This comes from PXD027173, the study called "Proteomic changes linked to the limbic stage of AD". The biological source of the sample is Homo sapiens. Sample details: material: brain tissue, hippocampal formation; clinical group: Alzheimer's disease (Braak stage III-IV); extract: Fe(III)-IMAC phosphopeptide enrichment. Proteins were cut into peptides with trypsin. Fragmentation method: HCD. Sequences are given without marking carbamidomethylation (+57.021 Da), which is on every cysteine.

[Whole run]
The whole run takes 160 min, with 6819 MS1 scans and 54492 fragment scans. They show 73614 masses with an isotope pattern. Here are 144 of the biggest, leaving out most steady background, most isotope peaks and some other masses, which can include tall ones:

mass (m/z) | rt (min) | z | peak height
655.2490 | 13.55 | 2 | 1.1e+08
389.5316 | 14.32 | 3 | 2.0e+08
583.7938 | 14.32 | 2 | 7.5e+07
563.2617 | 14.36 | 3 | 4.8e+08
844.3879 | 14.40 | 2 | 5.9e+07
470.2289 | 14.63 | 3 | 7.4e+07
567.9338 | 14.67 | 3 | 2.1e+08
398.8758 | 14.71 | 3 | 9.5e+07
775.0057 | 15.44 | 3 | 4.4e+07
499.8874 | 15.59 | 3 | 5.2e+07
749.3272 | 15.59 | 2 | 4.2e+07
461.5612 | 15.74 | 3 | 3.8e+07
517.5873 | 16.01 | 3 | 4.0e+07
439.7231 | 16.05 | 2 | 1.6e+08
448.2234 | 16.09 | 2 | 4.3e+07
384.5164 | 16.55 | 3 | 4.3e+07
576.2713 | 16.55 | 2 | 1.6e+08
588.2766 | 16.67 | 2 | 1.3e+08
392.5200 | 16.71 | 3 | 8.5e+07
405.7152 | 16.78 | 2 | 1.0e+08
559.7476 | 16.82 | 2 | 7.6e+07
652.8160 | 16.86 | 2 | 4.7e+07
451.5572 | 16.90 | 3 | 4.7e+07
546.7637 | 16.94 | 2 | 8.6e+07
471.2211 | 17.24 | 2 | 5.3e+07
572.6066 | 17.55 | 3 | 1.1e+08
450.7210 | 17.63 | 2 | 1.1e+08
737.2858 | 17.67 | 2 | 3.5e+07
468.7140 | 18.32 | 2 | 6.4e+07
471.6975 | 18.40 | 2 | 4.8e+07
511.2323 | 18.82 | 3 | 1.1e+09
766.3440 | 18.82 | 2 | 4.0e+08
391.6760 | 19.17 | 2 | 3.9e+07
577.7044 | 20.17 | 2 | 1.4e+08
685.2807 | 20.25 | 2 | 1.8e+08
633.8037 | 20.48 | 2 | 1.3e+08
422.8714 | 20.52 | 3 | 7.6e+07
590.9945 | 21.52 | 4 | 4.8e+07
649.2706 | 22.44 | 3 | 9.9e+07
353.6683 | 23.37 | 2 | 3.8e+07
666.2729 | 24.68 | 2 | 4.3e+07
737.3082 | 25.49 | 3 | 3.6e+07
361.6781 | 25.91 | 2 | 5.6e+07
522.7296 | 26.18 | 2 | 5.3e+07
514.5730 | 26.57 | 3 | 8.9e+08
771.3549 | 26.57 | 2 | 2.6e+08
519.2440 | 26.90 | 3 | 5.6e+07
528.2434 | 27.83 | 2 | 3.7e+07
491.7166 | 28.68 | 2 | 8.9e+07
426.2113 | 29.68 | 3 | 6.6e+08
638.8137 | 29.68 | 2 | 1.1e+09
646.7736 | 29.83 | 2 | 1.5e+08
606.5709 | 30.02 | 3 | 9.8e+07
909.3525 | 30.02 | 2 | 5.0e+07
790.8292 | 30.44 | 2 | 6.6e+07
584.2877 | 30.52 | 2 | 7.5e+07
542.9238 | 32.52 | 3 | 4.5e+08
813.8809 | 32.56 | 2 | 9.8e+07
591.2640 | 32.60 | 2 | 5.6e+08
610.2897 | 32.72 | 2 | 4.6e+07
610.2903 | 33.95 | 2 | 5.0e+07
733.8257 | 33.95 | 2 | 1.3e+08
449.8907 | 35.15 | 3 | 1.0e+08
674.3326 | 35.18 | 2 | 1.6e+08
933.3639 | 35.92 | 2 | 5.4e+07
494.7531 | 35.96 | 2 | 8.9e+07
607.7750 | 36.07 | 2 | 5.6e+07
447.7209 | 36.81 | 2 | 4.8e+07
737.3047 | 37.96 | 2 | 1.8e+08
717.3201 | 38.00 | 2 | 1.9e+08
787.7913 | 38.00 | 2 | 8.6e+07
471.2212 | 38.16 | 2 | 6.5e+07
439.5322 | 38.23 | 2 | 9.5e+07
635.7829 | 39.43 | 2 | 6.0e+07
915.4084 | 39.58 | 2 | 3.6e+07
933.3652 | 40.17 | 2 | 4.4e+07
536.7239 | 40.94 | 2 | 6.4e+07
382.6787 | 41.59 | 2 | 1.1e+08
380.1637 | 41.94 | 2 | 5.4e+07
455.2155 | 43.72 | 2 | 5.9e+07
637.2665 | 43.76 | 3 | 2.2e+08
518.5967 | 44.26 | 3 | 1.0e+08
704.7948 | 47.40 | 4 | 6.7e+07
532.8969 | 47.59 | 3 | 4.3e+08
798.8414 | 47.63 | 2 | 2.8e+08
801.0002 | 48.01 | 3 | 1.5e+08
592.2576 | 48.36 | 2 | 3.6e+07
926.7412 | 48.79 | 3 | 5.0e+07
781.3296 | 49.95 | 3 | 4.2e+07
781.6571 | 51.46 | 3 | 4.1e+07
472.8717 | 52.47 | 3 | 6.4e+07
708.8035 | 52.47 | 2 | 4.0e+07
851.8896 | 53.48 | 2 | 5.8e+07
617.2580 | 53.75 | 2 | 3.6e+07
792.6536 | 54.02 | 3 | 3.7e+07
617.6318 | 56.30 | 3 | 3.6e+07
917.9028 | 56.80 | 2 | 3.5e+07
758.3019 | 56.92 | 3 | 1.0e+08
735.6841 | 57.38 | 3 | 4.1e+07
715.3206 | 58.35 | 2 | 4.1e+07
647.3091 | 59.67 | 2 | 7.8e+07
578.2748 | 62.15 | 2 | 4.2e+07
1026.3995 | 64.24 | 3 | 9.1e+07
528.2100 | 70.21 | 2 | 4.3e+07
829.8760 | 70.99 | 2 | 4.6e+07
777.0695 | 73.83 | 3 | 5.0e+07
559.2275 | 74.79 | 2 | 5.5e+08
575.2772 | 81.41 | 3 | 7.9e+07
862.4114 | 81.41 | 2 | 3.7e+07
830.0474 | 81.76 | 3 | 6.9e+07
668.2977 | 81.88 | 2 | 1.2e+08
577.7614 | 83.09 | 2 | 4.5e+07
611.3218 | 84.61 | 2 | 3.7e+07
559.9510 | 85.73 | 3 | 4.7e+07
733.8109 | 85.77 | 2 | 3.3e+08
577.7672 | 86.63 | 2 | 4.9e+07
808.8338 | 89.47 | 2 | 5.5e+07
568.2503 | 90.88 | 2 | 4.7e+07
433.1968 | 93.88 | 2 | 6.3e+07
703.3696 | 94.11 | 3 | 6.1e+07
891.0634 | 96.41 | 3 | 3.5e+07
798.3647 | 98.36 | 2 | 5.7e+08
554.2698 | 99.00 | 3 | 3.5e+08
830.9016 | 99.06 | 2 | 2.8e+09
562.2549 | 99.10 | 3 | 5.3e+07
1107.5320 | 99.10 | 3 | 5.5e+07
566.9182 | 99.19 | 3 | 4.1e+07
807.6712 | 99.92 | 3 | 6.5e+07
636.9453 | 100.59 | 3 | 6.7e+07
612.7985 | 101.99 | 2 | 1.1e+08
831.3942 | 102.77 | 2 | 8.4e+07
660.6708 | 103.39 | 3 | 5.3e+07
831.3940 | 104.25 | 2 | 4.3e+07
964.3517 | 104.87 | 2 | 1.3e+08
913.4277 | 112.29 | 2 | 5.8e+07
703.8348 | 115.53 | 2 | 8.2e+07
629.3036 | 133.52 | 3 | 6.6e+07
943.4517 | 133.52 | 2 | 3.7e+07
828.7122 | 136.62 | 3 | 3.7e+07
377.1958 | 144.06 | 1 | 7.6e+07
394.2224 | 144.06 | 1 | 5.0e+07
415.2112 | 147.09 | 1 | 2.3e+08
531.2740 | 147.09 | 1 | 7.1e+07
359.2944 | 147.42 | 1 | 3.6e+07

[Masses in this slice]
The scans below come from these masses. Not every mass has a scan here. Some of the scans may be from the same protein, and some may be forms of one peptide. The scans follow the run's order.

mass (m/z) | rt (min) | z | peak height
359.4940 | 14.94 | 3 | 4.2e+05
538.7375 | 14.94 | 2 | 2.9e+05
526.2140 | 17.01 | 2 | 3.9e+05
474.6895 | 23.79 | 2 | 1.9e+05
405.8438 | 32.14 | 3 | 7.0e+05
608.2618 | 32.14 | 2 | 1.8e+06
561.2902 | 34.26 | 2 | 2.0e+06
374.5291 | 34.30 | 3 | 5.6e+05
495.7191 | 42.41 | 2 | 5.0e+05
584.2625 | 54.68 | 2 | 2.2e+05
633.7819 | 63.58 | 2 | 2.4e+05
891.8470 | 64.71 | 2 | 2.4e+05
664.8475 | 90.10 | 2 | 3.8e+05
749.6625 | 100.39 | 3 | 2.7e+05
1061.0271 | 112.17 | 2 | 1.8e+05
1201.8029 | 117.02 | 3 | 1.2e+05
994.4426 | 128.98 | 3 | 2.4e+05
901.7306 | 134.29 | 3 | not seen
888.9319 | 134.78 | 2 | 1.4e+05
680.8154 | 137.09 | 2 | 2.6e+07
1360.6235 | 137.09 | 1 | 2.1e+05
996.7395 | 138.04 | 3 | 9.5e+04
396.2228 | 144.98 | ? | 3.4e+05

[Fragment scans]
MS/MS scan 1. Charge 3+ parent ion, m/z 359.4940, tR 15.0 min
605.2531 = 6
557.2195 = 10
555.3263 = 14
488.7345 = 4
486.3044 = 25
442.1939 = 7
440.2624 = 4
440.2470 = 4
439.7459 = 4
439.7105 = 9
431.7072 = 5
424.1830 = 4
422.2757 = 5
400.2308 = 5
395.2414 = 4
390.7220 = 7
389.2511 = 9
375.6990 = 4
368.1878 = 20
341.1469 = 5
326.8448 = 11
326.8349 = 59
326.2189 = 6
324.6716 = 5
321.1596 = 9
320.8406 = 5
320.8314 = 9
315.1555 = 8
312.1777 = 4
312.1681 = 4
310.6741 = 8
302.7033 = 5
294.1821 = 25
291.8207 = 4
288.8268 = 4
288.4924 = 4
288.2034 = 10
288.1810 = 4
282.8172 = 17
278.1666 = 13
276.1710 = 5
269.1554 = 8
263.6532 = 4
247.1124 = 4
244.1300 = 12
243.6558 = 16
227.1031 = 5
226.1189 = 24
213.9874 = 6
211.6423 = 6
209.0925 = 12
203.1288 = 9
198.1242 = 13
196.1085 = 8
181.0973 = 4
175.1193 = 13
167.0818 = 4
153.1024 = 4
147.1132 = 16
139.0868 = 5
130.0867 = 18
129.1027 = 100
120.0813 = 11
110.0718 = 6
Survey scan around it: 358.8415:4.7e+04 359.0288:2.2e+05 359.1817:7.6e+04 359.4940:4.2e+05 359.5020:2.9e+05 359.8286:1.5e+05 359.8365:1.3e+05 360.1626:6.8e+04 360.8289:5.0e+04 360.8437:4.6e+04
Leading candidate: DKDT[+79.9663]DKFK - 99%
Protein: Eukaryotic translation initiation factor 4H (EIF4H, Q15056)
Fragment matches:
120.0813,F immonium
129.1027,y1-H2O
130.0867,y1-NH3
147.1132,y1
203.1288,y3-NH3++
211.6423,y3++
226.1189,b2-H2O
227.1031,b2-NH3
244.1300,b2
269.1554,y4++
276.1710,y2-H2O
294.1821,y2
310.6741,y5-H3PO4++
326.8349,precursor-H3PO4+++
341.1469,b3-H2O
368.1878,y6-H3PO4++
422.2757,y3
442.1939,b4-H3PO4
557.2195,b5-H3PO4

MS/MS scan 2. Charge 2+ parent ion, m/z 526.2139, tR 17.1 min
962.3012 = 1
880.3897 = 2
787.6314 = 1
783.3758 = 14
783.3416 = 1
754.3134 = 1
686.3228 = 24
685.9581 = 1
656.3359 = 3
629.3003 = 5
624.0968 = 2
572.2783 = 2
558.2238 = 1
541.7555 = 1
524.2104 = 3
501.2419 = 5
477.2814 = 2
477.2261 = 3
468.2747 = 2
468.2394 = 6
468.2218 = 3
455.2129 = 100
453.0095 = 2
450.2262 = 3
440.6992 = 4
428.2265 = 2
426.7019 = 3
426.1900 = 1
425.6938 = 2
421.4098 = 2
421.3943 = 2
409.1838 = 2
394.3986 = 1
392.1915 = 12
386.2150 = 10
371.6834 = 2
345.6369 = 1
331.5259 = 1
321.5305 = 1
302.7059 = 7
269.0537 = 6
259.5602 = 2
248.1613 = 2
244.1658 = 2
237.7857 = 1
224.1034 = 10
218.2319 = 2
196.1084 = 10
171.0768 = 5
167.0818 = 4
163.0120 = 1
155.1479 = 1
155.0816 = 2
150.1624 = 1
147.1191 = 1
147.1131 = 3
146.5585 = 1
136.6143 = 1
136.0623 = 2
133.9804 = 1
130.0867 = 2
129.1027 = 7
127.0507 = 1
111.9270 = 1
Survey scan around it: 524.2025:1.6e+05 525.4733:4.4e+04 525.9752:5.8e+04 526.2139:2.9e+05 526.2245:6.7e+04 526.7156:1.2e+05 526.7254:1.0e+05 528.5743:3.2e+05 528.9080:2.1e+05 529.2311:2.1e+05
Leading candidate: TS[+79.9663]PGGADGGPR - 95%
Protein: Dapper homolog 3 (DACT3, Q96B18)
Fragment matches:
171.0768,b2-H3PO4
269.0537,b2
386.2150,y4
392.1915,y9++
426.7019,y10-H3PO4++
477.2261,precursor-H3PO4++
501.2419,y5
572.2783,y6
629.3003,y7
686.3228,y8
783.3758,y9

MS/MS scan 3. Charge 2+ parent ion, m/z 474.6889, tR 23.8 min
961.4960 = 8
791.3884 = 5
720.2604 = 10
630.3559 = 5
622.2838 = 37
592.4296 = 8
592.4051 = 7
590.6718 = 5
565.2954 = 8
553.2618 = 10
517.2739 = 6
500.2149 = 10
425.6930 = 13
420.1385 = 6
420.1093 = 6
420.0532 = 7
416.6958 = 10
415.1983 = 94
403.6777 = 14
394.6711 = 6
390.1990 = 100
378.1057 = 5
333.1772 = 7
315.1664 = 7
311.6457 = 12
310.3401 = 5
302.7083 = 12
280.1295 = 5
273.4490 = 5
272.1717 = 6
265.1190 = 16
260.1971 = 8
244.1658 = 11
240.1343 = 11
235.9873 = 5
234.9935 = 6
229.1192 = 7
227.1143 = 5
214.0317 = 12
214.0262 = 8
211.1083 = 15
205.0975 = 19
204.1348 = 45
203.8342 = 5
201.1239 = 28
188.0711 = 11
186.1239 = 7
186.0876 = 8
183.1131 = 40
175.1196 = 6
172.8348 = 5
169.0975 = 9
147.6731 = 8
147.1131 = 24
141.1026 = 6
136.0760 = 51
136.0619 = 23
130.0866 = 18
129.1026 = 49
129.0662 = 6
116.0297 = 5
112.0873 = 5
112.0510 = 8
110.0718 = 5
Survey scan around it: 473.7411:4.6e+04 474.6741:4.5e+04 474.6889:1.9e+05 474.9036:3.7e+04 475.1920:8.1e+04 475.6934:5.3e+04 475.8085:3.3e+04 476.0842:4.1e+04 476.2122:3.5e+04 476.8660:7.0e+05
Leading candidate: EVS[+79.9663]YGEGK - 99%
Protein: Ras-related protein Rap-2b (RAP2B, P61225)
Fragment matches:
129.1026,y1-H2O
130.0866,y1-NH3
136.0760,Y immonium
147.1131,y1
186.1239,y2-H2O
201.1239,a2
204.1348,y2
211.1083,b2-H2O
229.1192,b2
311.6457,y6-H3PO4++
315.1664,y3-H2O
333.1772,y3
378.1057,b3-H2O
390.1990,y4
553.2618,y5
622.2838,y6-H3PO4
720.2604,y6

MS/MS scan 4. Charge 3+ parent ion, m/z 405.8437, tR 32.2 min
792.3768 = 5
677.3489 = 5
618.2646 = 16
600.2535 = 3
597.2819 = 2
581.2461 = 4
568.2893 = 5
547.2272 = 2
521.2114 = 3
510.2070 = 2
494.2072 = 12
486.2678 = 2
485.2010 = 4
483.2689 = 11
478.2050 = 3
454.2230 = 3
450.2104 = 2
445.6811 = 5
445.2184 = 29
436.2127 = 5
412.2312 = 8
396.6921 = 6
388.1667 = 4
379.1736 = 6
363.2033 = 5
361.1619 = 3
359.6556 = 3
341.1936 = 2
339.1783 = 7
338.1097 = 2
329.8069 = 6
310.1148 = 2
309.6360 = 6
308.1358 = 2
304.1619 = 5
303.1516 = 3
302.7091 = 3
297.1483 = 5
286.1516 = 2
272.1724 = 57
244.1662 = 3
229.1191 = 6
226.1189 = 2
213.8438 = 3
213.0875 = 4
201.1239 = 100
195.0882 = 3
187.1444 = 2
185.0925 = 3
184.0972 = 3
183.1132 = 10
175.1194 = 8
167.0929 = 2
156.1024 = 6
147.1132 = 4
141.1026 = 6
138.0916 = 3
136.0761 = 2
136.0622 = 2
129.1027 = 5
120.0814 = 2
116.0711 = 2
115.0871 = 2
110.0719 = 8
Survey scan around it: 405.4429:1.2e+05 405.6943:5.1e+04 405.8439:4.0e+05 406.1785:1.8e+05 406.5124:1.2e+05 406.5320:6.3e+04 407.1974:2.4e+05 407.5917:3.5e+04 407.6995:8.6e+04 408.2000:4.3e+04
Leading candidate: DLPDGHAAS[+79.9663]PR - 99%
Protein: Calmodulin-regulated spectrin-associated protein 3 (CAMSAP3, Q9P1Y5)
Fragment matches:
110.0719,H immonium
167.0929,internal GH-CO
175.1194,y1
185.0925,internal PD-CO
195.0882,internal GH
201.1239,a2
213.0875,internal PD
229.1191,b2
272.1724,y2
310.1148,internal DGH
329.8069,y9+++
339.1783,y7-H3PO4++
341.1936,y3-H3PO4
359.6556,y6++
388.1667,y7++
396.6921,y8-H3PO4++
412.2312,y4-H3PO4
445.2184,y9-H3PO4++
445.6811,y8++
478.2050,internal PDGHA
483.2689,y5-H3PO4
485.2010,y9-H2O++
494.2072,y9++
510.2070,y4
521.2114,b10++
581.2461,y5
677.3489,y7-H3PO4
792.3768,y8-H3PO4

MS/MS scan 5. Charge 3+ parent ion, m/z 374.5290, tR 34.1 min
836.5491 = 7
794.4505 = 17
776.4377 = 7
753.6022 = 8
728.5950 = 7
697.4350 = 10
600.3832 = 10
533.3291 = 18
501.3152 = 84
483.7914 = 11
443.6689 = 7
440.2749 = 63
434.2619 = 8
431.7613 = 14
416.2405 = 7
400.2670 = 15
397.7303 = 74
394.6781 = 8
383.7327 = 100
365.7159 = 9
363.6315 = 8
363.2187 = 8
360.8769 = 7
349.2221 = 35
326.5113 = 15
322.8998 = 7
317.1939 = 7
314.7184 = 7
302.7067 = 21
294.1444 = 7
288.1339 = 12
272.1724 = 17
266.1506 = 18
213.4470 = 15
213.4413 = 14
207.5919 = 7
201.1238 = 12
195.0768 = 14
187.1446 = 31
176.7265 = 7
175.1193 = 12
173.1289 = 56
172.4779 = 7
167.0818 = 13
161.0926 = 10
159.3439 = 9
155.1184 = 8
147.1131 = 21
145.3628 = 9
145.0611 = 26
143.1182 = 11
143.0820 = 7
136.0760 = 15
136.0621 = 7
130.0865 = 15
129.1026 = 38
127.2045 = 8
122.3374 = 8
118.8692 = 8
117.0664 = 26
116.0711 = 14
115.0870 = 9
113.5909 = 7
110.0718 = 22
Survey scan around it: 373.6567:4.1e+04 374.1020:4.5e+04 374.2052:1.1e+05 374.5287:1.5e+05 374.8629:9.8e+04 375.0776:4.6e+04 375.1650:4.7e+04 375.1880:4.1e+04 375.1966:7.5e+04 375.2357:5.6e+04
Leading candidate: GSLS[+79.9663]PVTKPR - 99%
Protein: Glutamate receptor-interacting protein 1 (GRIP1, Q9Y3R0)
Fragment matches:
117.0664,a2
145.0611,b2
175.1193,y1
272.1724,y2
326.5113,y8+++
349.2221,y6++
383.7327,y7-H3PO4++
400.2670,y3
440.2749,y8-H3PO4++
483.7914,y9-H3PO4++
501.3152,y4
600.3832,y5
697.4350,y6

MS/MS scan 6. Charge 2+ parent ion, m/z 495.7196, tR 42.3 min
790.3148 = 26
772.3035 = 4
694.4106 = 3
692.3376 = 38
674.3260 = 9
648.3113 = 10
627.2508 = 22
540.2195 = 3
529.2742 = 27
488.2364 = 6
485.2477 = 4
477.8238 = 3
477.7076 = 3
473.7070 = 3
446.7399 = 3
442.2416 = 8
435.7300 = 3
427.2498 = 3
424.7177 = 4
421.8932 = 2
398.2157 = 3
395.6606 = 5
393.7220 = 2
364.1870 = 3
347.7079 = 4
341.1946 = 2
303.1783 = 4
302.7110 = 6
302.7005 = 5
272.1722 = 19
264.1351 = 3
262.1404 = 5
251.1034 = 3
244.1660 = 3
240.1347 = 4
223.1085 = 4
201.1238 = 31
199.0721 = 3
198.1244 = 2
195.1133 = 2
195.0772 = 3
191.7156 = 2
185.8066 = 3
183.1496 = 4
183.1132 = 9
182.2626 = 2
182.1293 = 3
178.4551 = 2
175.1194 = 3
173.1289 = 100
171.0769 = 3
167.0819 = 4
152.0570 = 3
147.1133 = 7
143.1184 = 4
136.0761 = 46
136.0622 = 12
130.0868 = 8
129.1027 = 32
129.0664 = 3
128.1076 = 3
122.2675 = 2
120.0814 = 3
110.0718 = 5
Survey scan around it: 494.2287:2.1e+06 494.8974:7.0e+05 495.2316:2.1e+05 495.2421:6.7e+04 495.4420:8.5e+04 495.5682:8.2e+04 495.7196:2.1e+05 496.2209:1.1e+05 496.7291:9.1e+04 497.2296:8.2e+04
Leading candidate: SLYSTS[+79.9663]PR - 90% or SLYST[+79.9663]SPR - 5%
Positional isomers that this scan does not fully resolve.
Protein: Glutamate receptor-interacting protein 1 (GRIP1, Q9Y3R0)
Fragment matches (top candidate):
136.0761,Y immonium
173.1289,a2
175.1194,y1
183.1132,b2-H2O
201.1238,b2
223.1085,internal YS-CO
251.1034,internal YS
272.1722,y2
341.1946,y3-H3PO4
364.1870,b3
395.6606,y6++
442.2416,y4-H3PO4
529.2742,y5-H3PO4
540.2195,y4
627.2508,y5
692.3376,y6-H3PO4
772.3035,y6-H2O
790.3148,y6

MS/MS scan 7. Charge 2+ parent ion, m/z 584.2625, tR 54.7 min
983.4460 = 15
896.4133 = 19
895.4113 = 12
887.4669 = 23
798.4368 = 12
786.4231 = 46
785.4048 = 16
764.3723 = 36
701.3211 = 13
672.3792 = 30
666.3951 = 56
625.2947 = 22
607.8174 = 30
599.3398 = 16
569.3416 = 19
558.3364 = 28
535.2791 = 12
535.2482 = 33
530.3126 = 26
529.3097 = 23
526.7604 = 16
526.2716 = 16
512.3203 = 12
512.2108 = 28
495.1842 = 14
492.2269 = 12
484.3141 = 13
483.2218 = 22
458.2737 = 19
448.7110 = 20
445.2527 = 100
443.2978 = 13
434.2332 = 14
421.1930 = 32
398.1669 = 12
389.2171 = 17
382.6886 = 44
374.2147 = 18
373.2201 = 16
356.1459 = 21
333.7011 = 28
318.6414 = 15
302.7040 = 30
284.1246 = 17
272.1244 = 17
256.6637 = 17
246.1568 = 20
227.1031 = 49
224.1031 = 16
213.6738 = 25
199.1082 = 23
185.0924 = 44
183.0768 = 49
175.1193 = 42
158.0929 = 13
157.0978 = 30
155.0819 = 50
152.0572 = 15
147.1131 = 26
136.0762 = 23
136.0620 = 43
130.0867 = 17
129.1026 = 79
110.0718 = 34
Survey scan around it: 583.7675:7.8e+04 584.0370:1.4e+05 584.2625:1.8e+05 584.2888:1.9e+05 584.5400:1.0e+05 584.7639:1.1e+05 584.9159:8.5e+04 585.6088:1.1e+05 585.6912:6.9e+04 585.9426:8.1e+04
Leading candidate: [+42.0106]-S[+79.9663]ATNNIAQAR - 98%
Protein: Guanine nucleotide-binding protein G(I)/G(S)/G(O) subunit gamma-7 (GNG7, O60262)
Fragment matches:
158.0929,y1-NH3
175.1193,y1
183.0768,b2-H3PO4
246.1568,y2
284.1246,b3-H3PO4
374.2147,y3
398.1669,b4-H3PO4
445.2527,y4
512.2108,b5-H3PO4
535.2791,precursor-H3PO4++
558.3364,y5
625.2947,b6-H3PO4
672.3792,y6
786.4231,y7
887.4669,y8

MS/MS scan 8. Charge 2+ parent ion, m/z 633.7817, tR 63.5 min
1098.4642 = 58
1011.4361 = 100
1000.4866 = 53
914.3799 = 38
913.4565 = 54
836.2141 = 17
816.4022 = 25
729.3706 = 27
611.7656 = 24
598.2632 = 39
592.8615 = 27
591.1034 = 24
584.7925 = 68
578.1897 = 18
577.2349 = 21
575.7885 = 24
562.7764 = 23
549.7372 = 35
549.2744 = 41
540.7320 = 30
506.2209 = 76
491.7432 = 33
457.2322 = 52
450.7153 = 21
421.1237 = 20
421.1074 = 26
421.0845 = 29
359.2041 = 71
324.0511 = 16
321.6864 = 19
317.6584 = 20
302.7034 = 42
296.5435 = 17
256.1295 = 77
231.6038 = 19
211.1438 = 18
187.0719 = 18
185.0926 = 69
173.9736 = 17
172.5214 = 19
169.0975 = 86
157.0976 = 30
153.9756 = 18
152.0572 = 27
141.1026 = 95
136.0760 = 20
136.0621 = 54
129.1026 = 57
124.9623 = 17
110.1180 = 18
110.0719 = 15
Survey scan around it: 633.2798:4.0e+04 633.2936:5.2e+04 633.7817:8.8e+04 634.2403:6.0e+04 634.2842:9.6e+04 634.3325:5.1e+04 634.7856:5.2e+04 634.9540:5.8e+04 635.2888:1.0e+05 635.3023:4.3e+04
Leading candidate: APSPSGLMS[+79.9663]PSR - 98%
Protein: Calmodulin-regulated spectrin-associated protein 3 (CAMSAP3, Q9P1Y5)
Fragment matches:
141.1026,a2
157.0976,internal PS-CO
169.0975,b2
185.0926,internal PS
256.1295,b3
359.2041,y3
457.2322,y9-H3PO4++
506.2209,y9++
540.7320,y10-H2O++
549.2744,y11-H3PO4++
549.7372,y10++
584.7925,precursor-H3PO4++
598.2632,y11++
729.3706,y7-H3PO4
816.4022,y8-H3PO4
913.4565,y9-H3PO4
914.3799,y8
1000.4866,y10-H3PO4
1011.4361,y9
1098.4642,y10

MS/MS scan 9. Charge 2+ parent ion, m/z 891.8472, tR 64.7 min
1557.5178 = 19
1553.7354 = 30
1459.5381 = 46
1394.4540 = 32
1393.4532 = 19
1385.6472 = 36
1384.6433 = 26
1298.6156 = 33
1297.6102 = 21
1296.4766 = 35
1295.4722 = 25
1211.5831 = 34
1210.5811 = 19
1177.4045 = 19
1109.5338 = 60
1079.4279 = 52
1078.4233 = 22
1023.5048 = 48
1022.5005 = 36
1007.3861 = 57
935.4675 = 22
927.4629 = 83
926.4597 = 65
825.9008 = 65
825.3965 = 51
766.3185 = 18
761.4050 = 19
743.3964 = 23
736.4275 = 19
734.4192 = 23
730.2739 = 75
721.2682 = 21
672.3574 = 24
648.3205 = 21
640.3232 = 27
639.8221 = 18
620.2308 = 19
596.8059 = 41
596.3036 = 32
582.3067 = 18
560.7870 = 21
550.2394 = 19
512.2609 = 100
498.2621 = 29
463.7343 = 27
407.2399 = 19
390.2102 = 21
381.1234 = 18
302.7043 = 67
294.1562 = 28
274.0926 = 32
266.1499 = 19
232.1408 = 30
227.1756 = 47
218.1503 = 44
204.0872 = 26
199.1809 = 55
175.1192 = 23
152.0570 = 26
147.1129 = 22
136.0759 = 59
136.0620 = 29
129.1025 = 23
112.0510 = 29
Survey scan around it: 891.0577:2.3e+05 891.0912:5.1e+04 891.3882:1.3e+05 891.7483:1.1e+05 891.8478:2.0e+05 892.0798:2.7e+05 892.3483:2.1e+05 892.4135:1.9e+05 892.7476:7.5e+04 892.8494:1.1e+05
Leading candidate: LLYGCAGS[+79.9663]DSECSAGR - 95%
Protein: Dapper homolog 3 (DACT3, Q96B18)
Fragment matches:
136.0759,Y immonium
175.1192,y1
199.1809,a2
227.1756,b2
232.1408,y2
390.2102,y4
550.2394,y5
766.3185,y7
1007.3861,y10-H3PO4
1078.4233,y11-H3PO4
1295.4722,y13-H3PO4
1296.4766,y13-H3PO4 M+1

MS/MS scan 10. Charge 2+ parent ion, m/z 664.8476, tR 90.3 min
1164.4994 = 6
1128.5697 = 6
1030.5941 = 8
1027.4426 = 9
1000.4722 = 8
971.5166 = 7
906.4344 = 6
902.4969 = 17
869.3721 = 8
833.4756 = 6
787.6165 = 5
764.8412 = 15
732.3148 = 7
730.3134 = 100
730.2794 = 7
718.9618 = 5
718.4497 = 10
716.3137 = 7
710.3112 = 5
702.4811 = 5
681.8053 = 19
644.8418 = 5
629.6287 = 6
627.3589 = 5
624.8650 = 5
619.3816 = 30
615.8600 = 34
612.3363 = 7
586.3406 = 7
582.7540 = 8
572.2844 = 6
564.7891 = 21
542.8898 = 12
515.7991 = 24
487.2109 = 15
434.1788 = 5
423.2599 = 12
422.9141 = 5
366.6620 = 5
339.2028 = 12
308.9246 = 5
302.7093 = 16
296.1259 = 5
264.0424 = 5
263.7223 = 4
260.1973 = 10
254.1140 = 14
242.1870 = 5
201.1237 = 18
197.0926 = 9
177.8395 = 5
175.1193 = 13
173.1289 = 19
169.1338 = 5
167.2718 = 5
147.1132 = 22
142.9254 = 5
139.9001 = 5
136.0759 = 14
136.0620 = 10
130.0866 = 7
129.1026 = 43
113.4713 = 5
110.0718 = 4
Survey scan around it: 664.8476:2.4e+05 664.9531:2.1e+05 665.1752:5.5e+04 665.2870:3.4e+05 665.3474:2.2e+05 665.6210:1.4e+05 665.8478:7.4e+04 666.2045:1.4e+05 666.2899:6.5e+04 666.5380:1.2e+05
Leading candidate: SIKS[+79.9663]DVPVYLK - 99%
Protein: Centrosomal protein of 170 kDa (CEP170, Q5SW79)
Fragment matches:
129.1026,y1-H2O
130.0866,y1-NH3
136.0759,Y immonium
147.1132,y1
173.1289,a2
201.1237,b2
242.1870,y2-H2O
260.1973,y2
423.2599,y3
515.7991,y9-H3PO4++
564.7891,y9++
612.3363,b6-H3PO4
615.8600,precursor-H3PO4++
619.3816,y5
710.3112,b6
718.4497,y6
833.4756,y7
902.4969,y8-H3PO4
906.4344,b8
971.5166,b9-H3PO4
1000.4722,y8
1030.5941,y9-H3PO4
1128.5697,y9

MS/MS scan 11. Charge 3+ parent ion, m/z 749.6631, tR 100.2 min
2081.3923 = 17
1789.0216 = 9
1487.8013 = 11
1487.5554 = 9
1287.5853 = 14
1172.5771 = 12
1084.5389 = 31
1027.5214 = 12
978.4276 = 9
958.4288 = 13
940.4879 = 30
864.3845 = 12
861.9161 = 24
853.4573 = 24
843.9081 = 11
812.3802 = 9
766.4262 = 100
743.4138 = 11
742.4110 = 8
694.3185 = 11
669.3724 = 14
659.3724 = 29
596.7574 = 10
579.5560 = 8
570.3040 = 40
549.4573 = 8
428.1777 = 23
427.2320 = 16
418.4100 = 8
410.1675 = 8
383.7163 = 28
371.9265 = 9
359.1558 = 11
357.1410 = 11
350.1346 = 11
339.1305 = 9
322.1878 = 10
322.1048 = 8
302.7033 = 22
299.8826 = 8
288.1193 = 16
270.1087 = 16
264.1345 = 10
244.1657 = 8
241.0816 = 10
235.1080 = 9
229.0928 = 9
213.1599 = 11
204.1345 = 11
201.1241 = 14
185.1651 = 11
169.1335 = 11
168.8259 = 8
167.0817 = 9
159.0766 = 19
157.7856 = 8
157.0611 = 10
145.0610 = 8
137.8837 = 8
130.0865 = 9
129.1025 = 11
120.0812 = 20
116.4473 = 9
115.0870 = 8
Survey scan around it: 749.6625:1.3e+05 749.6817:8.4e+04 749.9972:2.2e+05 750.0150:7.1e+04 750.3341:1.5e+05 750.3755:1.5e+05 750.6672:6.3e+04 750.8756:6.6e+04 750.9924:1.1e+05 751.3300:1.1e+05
Leading candidate: GTEAS[+79.9663]PPQNNSGSSSPVFTFR - 98%
Protein: Calmodulin-regulated spectrin-associated protein 3 (CAMSAP3, Q9P1Y5)
Fragment matches:
120.0812,F immonium
145.0610,internal SG
159.0766,b2
229.0928,internal NN
270.1087,b3-H2O
288.1193,b3
322.1878,y2
359.1558,b4
383.7163,y6++
427.2320,y7++
428.1777,b5-H3PO4
570.3040,y4
669.3724,y5
766.4262,y6
853.4573,y7
864.3845,b9-H3PO4
940.4879,y8
978.4276,b10-H3PO4
1027.5214,y9
1084.5389,y10

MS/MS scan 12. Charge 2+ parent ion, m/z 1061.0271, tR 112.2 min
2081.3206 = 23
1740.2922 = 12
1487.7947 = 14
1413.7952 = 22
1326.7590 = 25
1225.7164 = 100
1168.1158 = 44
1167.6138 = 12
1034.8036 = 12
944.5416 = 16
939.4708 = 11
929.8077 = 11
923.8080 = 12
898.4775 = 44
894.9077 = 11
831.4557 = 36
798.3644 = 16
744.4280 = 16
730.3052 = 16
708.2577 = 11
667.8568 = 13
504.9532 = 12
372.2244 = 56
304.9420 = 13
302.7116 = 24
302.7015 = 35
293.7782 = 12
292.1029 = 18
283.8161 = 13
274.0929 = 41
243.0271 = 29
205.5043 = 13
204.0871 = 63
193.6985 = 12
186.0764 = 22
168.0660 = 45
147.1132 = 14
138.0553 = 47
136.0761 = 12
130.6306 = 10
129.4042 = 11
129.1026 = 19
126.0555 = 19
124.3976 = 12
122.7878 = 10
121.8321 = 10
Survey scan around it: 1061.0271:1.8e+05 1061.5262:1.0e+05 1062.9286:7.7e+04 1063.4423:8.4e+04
Leading candidate: LNS[+79.9663]PTDSTPALLSATVTPQK - 85% or LNSPT[+79.9663]DSTPALLSATVTPQK - 5%
Positional isomers that this scan does not fully resolve.
Protein: Regulator of cell cycle RGCC (RGCC, Q9H4X1)
Fragment matches (top candidate):
129.1026,y1-H2O
147.1132,y1
372.2244,y3
708.2577,b6
744.4280,y7
798.3644,b8-H3PO4
831.4557,y8
898.4775,y18-H3PO4++
944.5416,y9
1225.7164,y12
1326.7590,y13
1413.7952,y14

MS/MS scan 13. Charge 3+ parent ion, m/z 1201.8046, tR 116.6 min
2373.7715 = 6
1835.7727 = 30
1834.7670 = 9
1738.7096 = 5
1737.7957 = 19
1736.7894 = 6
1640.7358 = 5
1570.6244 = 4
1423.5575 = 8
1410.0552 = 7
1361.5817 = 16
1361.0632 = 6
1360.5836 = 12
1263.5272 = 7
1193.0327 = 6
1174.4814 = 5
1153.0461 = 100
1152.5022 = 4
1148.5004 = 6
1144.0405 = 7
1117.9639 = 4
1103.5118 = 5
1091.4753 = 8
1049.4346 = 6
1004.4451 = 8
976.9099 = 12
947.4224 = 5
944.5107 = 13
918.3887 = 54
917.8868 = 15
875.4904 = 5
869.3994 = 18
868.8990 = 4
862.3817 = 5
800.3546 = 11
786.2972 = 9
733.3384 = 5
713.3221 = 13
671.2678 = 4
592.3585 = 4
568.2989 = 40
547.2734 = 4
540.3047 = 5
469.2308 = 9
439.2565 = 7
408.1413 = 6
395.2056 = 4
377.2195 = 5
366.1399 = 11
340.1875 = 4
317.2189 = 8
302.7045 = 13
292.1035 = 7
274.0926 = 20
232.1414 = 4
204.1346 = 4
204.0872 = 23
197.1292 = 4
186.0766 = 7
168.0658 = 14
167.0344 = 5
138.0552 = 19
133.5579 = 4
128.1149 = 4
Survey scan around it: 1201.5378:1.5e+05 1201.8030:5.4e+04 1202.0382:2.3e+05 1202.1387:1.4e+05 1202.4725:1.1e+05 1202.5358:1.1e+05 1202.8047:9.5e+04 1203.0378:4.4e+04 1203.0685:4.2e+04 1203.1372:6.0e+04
Leading candidate: SSGFYEDPSSTGGPDS[+79.9663]PPSTFCGDSGFSGSSSYGR - 75% or SSGFYEDPS[+79.9663]STGGPDSPPSTFCGDSGFSGSSSYGR - 5%
Positional isomers that this scan does not fully resolve.
Protein: Dapper homolog 3 (DACT3, Q96B18), if the peptide is right
Fragment matches (top candidate):
232.1414,y2
395.2056,y3
671.2678,b6
713.3221,y7
786.2972,b7
800.3546,y8
947.4224,y9
976.9099,y19++
1004.4451,y10
1091.4753,y11
1174.4814,y24-H3PO4++
1263.5272,y13
1423.5575,y14
1570.6244,y15

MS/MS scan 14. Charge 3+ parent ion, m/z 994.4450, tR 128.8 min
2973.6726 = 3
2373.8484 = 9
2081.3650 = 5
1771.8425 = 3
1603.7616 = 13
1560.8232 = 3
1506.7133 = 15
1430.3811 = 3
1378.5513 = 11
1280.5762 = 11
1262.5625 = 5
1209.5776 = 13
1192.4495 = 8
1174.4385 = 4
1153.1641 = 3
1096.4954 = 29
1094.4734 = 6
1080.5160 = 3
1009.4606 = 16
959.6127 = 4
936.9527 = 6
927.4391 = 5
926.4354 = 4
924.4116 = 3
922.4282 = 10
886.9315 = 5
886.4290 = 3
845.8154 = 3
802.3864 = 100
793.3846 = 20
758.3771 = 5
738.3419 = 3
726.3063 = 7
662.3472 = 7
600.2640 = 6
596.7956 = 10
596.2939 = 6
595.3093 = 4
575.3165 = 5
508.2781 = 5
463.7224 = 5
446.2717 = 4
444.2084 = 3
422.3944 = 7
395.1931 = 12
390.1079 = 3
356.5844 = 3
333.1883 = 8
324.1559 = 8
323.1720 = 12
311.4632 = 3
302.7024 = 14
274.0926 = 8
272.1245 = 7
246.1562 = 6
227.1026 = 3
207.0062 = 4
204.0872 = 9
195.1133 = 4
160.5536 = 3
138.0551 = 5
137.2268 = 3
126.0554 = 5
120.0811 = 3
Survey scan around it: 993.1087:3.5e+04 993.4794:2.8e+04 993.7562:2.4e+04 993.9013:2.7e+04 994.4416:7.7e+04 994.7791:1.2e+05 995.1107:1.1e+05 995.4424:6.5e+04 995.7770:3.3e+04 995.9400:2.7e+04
Leading candidate: AEAEAGAGS[+79.9663]PTSTPAPPEALSSEMSELSAR - 90%
Protein: Calmodulin-regulated spectrin-associated protein 3 (CAMSAP3, Q9P1Y5)
Fragment matches:
195.1133,internal PP
227.1026,internal PE
246.1562,y2
272.1245,b3
324.1559,internal PPE
333.1883,y3
395.1931,internal APPE
446.2717,y4
508.2781,internal PPEAL
575.3165,y5
595.3093,internal PPEALS
600.2640,b7
662.3472,y6
726.3063,b9-H3PO4
793.3846,y7
802.3864,y15++
886.4290,y17++
886.9315,y17++ M+1
922.4282,y8
924.4116,b11-H3PO4
936.9527,y18++
1009.4606,y9
1096.4954,y10
1192.4495,b13-H2O
1209.5776,y11
1280.5762,b15-H3PO4
1378.5513,b15
1506.7133,y14
1603.7616,y15
1771.8425,y17

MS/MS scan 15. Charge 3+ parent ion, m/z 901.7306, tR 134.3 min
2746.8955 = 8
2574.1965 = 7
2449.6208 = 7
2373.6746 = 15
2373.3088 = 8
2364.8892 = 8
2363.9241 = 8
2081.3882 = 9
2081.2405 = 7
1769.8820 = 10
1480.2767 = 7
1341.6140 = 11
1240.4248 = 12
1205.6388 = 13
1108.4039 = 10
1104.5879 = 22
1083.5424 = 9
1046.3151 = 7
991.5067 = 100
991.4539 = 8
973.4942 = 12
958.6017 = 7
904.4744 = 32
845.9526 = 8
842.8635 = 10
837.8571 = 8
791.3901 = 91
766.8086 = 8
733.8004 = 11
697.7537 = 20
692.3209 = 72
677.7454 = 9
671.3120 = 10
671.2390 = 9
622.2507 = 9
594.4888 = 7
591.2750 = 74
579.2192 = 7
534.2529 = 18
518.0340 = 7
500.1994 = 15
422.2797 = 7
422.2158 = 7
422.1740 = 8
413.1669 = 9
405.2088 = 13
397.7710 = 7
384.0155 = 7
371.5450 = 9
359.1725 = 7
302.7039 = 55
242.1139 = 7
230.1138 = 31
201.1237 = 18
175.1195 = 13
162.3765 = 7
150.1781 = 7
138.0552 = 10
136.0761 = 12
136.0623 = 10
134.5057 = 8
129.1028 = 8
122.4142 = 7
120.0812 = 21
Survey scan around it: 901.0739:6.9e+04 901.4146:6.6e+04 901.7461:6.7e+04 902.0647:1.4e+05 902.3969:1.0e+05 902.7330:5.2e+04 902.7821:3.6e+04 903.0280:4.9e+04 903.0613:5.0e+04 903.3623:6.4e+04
Leading candidate: DNSIS[+79.9663]PESDVDTASTISLVTGETER - 40% or DNSISPESDVDTAS[+79.9663]TISLVTGETER - 15% or DNSISPES[+79.9663]DVDTASTISLVTGETER - 15% or DNSISPESDVDT[+79.9663]ASTISLVTGETER - 15%
Positional isomers that this scan does not fully resolve.
Protein: Centrosomal protein of 170 kDa (CEP170, Q5SW79)
Fragment matches (top candidate):
175.1195,y1
201.1237,internal SI
405.2088,y3
413.1669,b4-NH3
534.2529,y4
591.2750,y5
692.3209,y6
791.3901,y7
904.4744,y8
973.4942,y9-H2O
991.5067,y9
1104.5879,y10
1205.6388,y11

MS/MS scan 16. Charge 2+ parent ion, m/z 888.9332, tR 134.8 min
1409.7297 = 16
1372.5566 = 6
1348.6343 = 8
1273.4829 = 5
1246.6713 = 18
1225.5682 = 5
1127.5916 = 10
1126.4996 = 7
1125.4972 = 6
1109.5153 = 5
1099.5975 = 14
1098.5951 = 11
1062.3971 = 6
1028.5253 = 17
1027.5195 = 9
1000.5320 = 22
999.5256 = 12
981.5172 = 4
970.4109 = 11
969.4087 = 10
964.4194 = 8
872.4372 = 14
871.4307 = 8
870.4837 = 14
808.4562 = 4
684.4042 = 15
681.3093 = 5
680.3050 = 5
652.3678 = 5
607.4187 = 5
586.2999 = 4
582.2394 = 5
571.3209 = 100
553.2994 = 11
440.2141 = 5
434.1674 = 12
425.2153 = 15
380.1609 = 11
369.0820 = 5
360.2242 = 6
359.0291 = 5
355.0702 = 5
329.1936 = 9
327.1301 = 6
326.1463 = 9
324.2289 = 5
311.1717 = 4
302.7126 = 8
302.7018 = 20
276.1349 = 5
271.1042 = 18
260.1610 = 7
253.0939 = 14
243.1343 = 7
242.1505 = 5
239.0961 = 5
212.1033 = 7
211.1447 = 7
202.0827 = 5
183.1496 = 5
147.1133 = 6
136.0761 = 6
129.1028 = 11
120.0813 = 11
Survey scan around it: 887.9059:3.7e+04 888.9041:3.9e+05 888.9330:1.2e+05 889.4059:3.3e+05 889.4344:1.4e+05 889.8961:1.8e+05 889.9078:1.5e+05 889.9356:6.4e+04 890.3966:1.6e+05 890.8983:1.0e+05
Leading candidate: NDPLLVGVPAS[+79.9663]ENPFK - 90%
Protein: Guanine nucleotide-binding protein G(I)/G(S)/G(O) subunit gamma-7 (GNG7, O60262)
Fragment matches:
120.0813,F immonium
129.1028,y1-H2O
147.1133,y1
202.0827,a2
327.1301,b3
440.2141,b4
553.2994,b5
652.3678,b6
808.4562,b8
871.4307,y8-H3PO4
969.4087,y8
970.4109,y8 M+1
1027.5195,y10-H3PO4
1125.4972,y10
1126.4996,y10 M+1

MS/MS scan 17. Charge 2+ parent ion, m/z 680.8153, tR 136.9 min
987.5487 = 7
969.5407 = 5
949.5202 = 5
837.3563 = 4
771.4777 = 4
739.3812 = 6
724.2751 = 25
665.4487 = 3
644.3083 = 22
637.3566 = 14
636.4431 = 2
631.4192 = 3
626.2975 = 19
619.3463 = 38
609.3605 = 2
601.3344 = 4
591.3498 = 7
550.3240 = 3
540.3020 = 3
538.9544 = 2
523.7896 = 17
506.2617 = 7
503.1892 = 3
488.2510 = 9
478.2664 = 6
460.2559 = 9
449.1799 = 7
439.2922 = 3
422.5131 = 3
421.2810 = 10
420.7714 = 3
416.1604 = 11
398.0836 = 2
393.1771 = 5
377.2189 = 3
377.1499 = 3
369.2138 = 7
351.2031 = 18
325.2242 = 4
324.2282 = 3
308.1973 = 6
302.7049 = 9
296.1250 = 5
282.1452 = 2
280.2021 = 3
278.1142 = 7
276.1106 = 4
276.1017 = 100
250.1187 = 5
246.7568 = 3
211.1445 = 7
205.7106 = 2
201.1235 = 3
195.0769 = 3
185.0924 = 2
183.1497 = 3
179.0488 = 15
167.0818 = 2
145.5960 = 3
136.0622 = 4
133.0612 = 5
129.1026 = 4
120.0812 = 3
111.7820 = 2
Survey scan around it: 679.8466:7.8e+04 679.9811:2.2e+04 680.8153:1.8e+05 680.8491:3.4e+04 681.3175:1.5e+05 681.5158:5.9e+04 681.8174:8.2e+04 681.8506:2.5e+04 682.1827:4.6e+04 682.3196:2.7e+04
Leading candidate: ESPPLLPLGT[+79.9663]PC - 99%
Protein: G-protein coupled receptor 37-like 1 (GPR37L1, O60883)
Fragment matches:
167.0818,internal SP-H2O
179.0488,y1
183.1497,internal PL-CO
185.0924,internal SP
211.1445,internal PL
276.1017,y2
282.1452,internal SPP
296.1250,b3-H2O
308.1973,internal PPL
324.2282,internal PLL
393.1771,b4-H2O
416.1604,y4-H3PO4
421.2810,internal PPLL
449.1799,internal PLGT[+79.9663]
506.2617,b5-H2O
609.3605,a6
619.3463,b6-H2O
626.2975,y6-H3PO4
631.4192,internal PPLLPL
637.3566,b6
724.2751,y6
739.3812,y7-H3PO4
837.3563,y7
949.5202,y9-H3PO4
987.5487,b10-H3PO4

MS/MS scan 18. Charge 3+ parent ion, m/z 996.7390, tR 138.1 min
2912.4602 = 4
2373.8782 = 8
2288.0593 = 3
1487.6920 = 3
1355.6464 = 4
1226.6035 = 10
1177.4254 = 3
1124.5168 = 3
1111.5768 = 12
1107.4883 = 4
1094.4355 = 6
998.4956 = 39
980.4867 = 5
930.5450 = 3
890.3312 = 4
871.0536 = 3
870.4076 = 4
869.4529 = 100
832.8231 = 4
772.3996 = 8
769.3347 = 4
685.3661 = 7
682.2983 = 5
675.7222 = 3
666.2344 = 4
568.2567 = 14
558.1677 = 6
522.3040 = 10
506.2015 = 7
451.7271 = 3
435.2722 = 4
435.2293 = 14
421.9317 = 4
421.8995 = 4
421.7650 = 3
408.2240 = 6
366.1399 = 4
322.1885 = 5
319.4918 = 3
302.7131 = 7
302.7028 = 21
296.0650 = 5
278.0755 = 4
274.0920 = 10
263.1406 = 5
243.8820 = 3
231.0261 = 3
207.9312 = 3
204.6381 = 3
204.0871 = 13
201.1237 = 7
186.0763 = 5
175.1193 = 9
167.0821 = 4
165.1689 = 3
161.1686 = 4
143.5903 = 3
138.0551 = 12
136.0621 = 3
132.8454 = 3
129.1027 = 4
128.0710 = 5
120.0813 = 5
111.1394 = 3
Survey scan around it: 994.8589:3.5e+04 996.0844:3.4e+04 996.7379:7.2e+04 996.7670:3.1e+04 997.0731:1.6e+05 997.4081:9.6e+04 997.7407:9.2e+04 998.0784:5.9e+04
Leading candidate: AGS[+79.9663]PLCNSNLQDS[+79.9663]EEDIEPSYSLFR - 99%
Protein: Rho GTPase-activating protein 35 (ARHGAP35, Q9NRY4)
Fragment matches:
120.0813,F immonium
175.1193,y1
201.1237,internal SL
296.0650,b3
322.1885,y2
408.2240,b5-H3PO4
435.2293,y7++
435.2722,y3
506.2015,b5
522.3040,y4
568.2567,b6-H3PO4
666.2344,b6
682.2983,b7-H3PO4
685.3661,y5
769.3347,b8-H3PO4
772.3996,y6
869.4529,y7
980.4867,y8-H2O
998.4956,y8
1094.4355,b10
1111.5768,y9
1124.5168,b11-H3PO4
1226.6035,y10
1355.6464,y11

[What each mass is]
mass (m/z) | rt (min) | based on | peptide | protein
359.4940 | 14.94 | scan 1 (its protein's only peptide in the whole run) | DKDT[+79.9663]DKFK | EIF4H (rests on one peptide)
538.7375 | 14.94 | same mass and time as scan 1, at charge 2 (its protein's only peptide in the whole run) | DKDT[+79.9663]DKFK | EIF4H (rests on one peptide)
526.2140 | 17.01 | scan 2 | TS[+79.9663]PGGADGGPR | DACT3
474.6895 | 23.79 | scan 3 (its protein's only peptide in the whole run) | EVS[+79.9663]YGEGK | RAP2B (rests on one peptide)
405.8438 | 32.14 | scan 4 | DLPDGHAAS[+79.9663]PR | CAMSAP3
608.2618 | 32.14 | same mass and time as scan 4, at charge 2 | DLPDGHAAS[+79.9663]PR | CAMSAP3
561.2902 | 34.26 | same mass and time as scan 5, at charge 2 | GSLS[+79.9663]PVTKPR | GRIP1
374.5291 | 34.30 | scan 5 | GSLS[+79.9663]PVTKPR | GRIP1
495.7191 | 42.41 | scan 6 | SLYSTS[+79.9663]PR (site uncertain) | GRIP1
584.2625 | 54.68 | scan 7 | [+42.0106]-S[+79.9663]ATNNIAQAR | GNG7
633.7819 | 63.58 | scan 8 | APSPSGLMS[+79.9663]PSR | CAMSAP3
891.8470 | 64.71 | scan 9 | LLYGCAGS[+79.9663]DSECSAGR | DACT3
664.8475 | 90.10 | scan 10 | SIKS[+79.9663]DVPVYLK | CEP170
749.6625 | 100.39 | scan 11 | GTEAS[+79.9663]PPQNNSGSSSPVFTFR | CAMSAP3
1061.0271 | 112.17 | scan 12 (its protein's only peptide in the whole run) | LNS[+79.9663]PTDSTPALLSATVTPQK (site uncertain) | RGCC (rests on one peptide)
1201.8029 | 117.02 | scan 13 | SSGFYEDPSSTGGPDS[+79.9663]PPSTFCGDSGFSGSSSYGR (uncertain) | DACT3, if the peptide is right
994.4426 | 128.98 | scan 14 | AEAEAGAGS[+79.9663]PTSTPAPPEALSSEMSELSAR | CAMSAP3
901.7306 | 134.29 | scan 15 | DNSIS[+79.9663]PESDVDTASTISLVTGETER (site uncertain) | CEP170
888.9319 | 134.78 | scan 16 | NDPLLVGVPAS[+79.9663]ENPFK | GNG7
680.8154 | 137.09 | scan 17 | ESPPLLPLGT[+79.9663]PC | GPR37L1
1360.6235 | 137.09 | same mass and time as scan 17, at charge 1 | ESPPLLPLGT[+79.9663]PC | GPR37L1
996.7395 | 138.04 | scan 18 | AGS[+79.9663]PLCNSNLQDS[+79.9663]EEDIEPSYSLFR | ARHGAP35
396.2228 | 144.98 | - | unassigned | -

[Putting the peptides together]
- Scans 2 and 9: 2 peptides of Dapper homolog 3 (DACT3, Q96B18). These scans cover residues 270-280 and 513-528 of its 629 residues. Scan 13 may belong here too.
- Scans 4, 8, 11 and 14: 4 peptides of Calmodulin-regulated spectrin-associated protein 3 (CAMSAP3, Q9P1Y5). These scans cover residues 326-357, 577-606 and 1072-1083 of its 1249 residues.
- Scans 5 and 6: 2 peptides of Glutamate receptor-interacting protein 1 (GRIP1, Q9Y3R0). These scans cover residues 428-435 and 844-853 of its 1128 residues.
- Scans 7 and 16: 2 peptides of Guanine nucleotide-binding protein G(I)/G(S)/G(O) subunit gamma-7 (GNG7, O60262). These scans cover residues 2-11 and 45-60 of its 68 residues.
- Scans 10 and 15: 2 peptides of Centrosomal protein of 170 kDa (CEP170, Q5SW79). These scans cover residues 356-366 and 926-950 of its 1584 residues.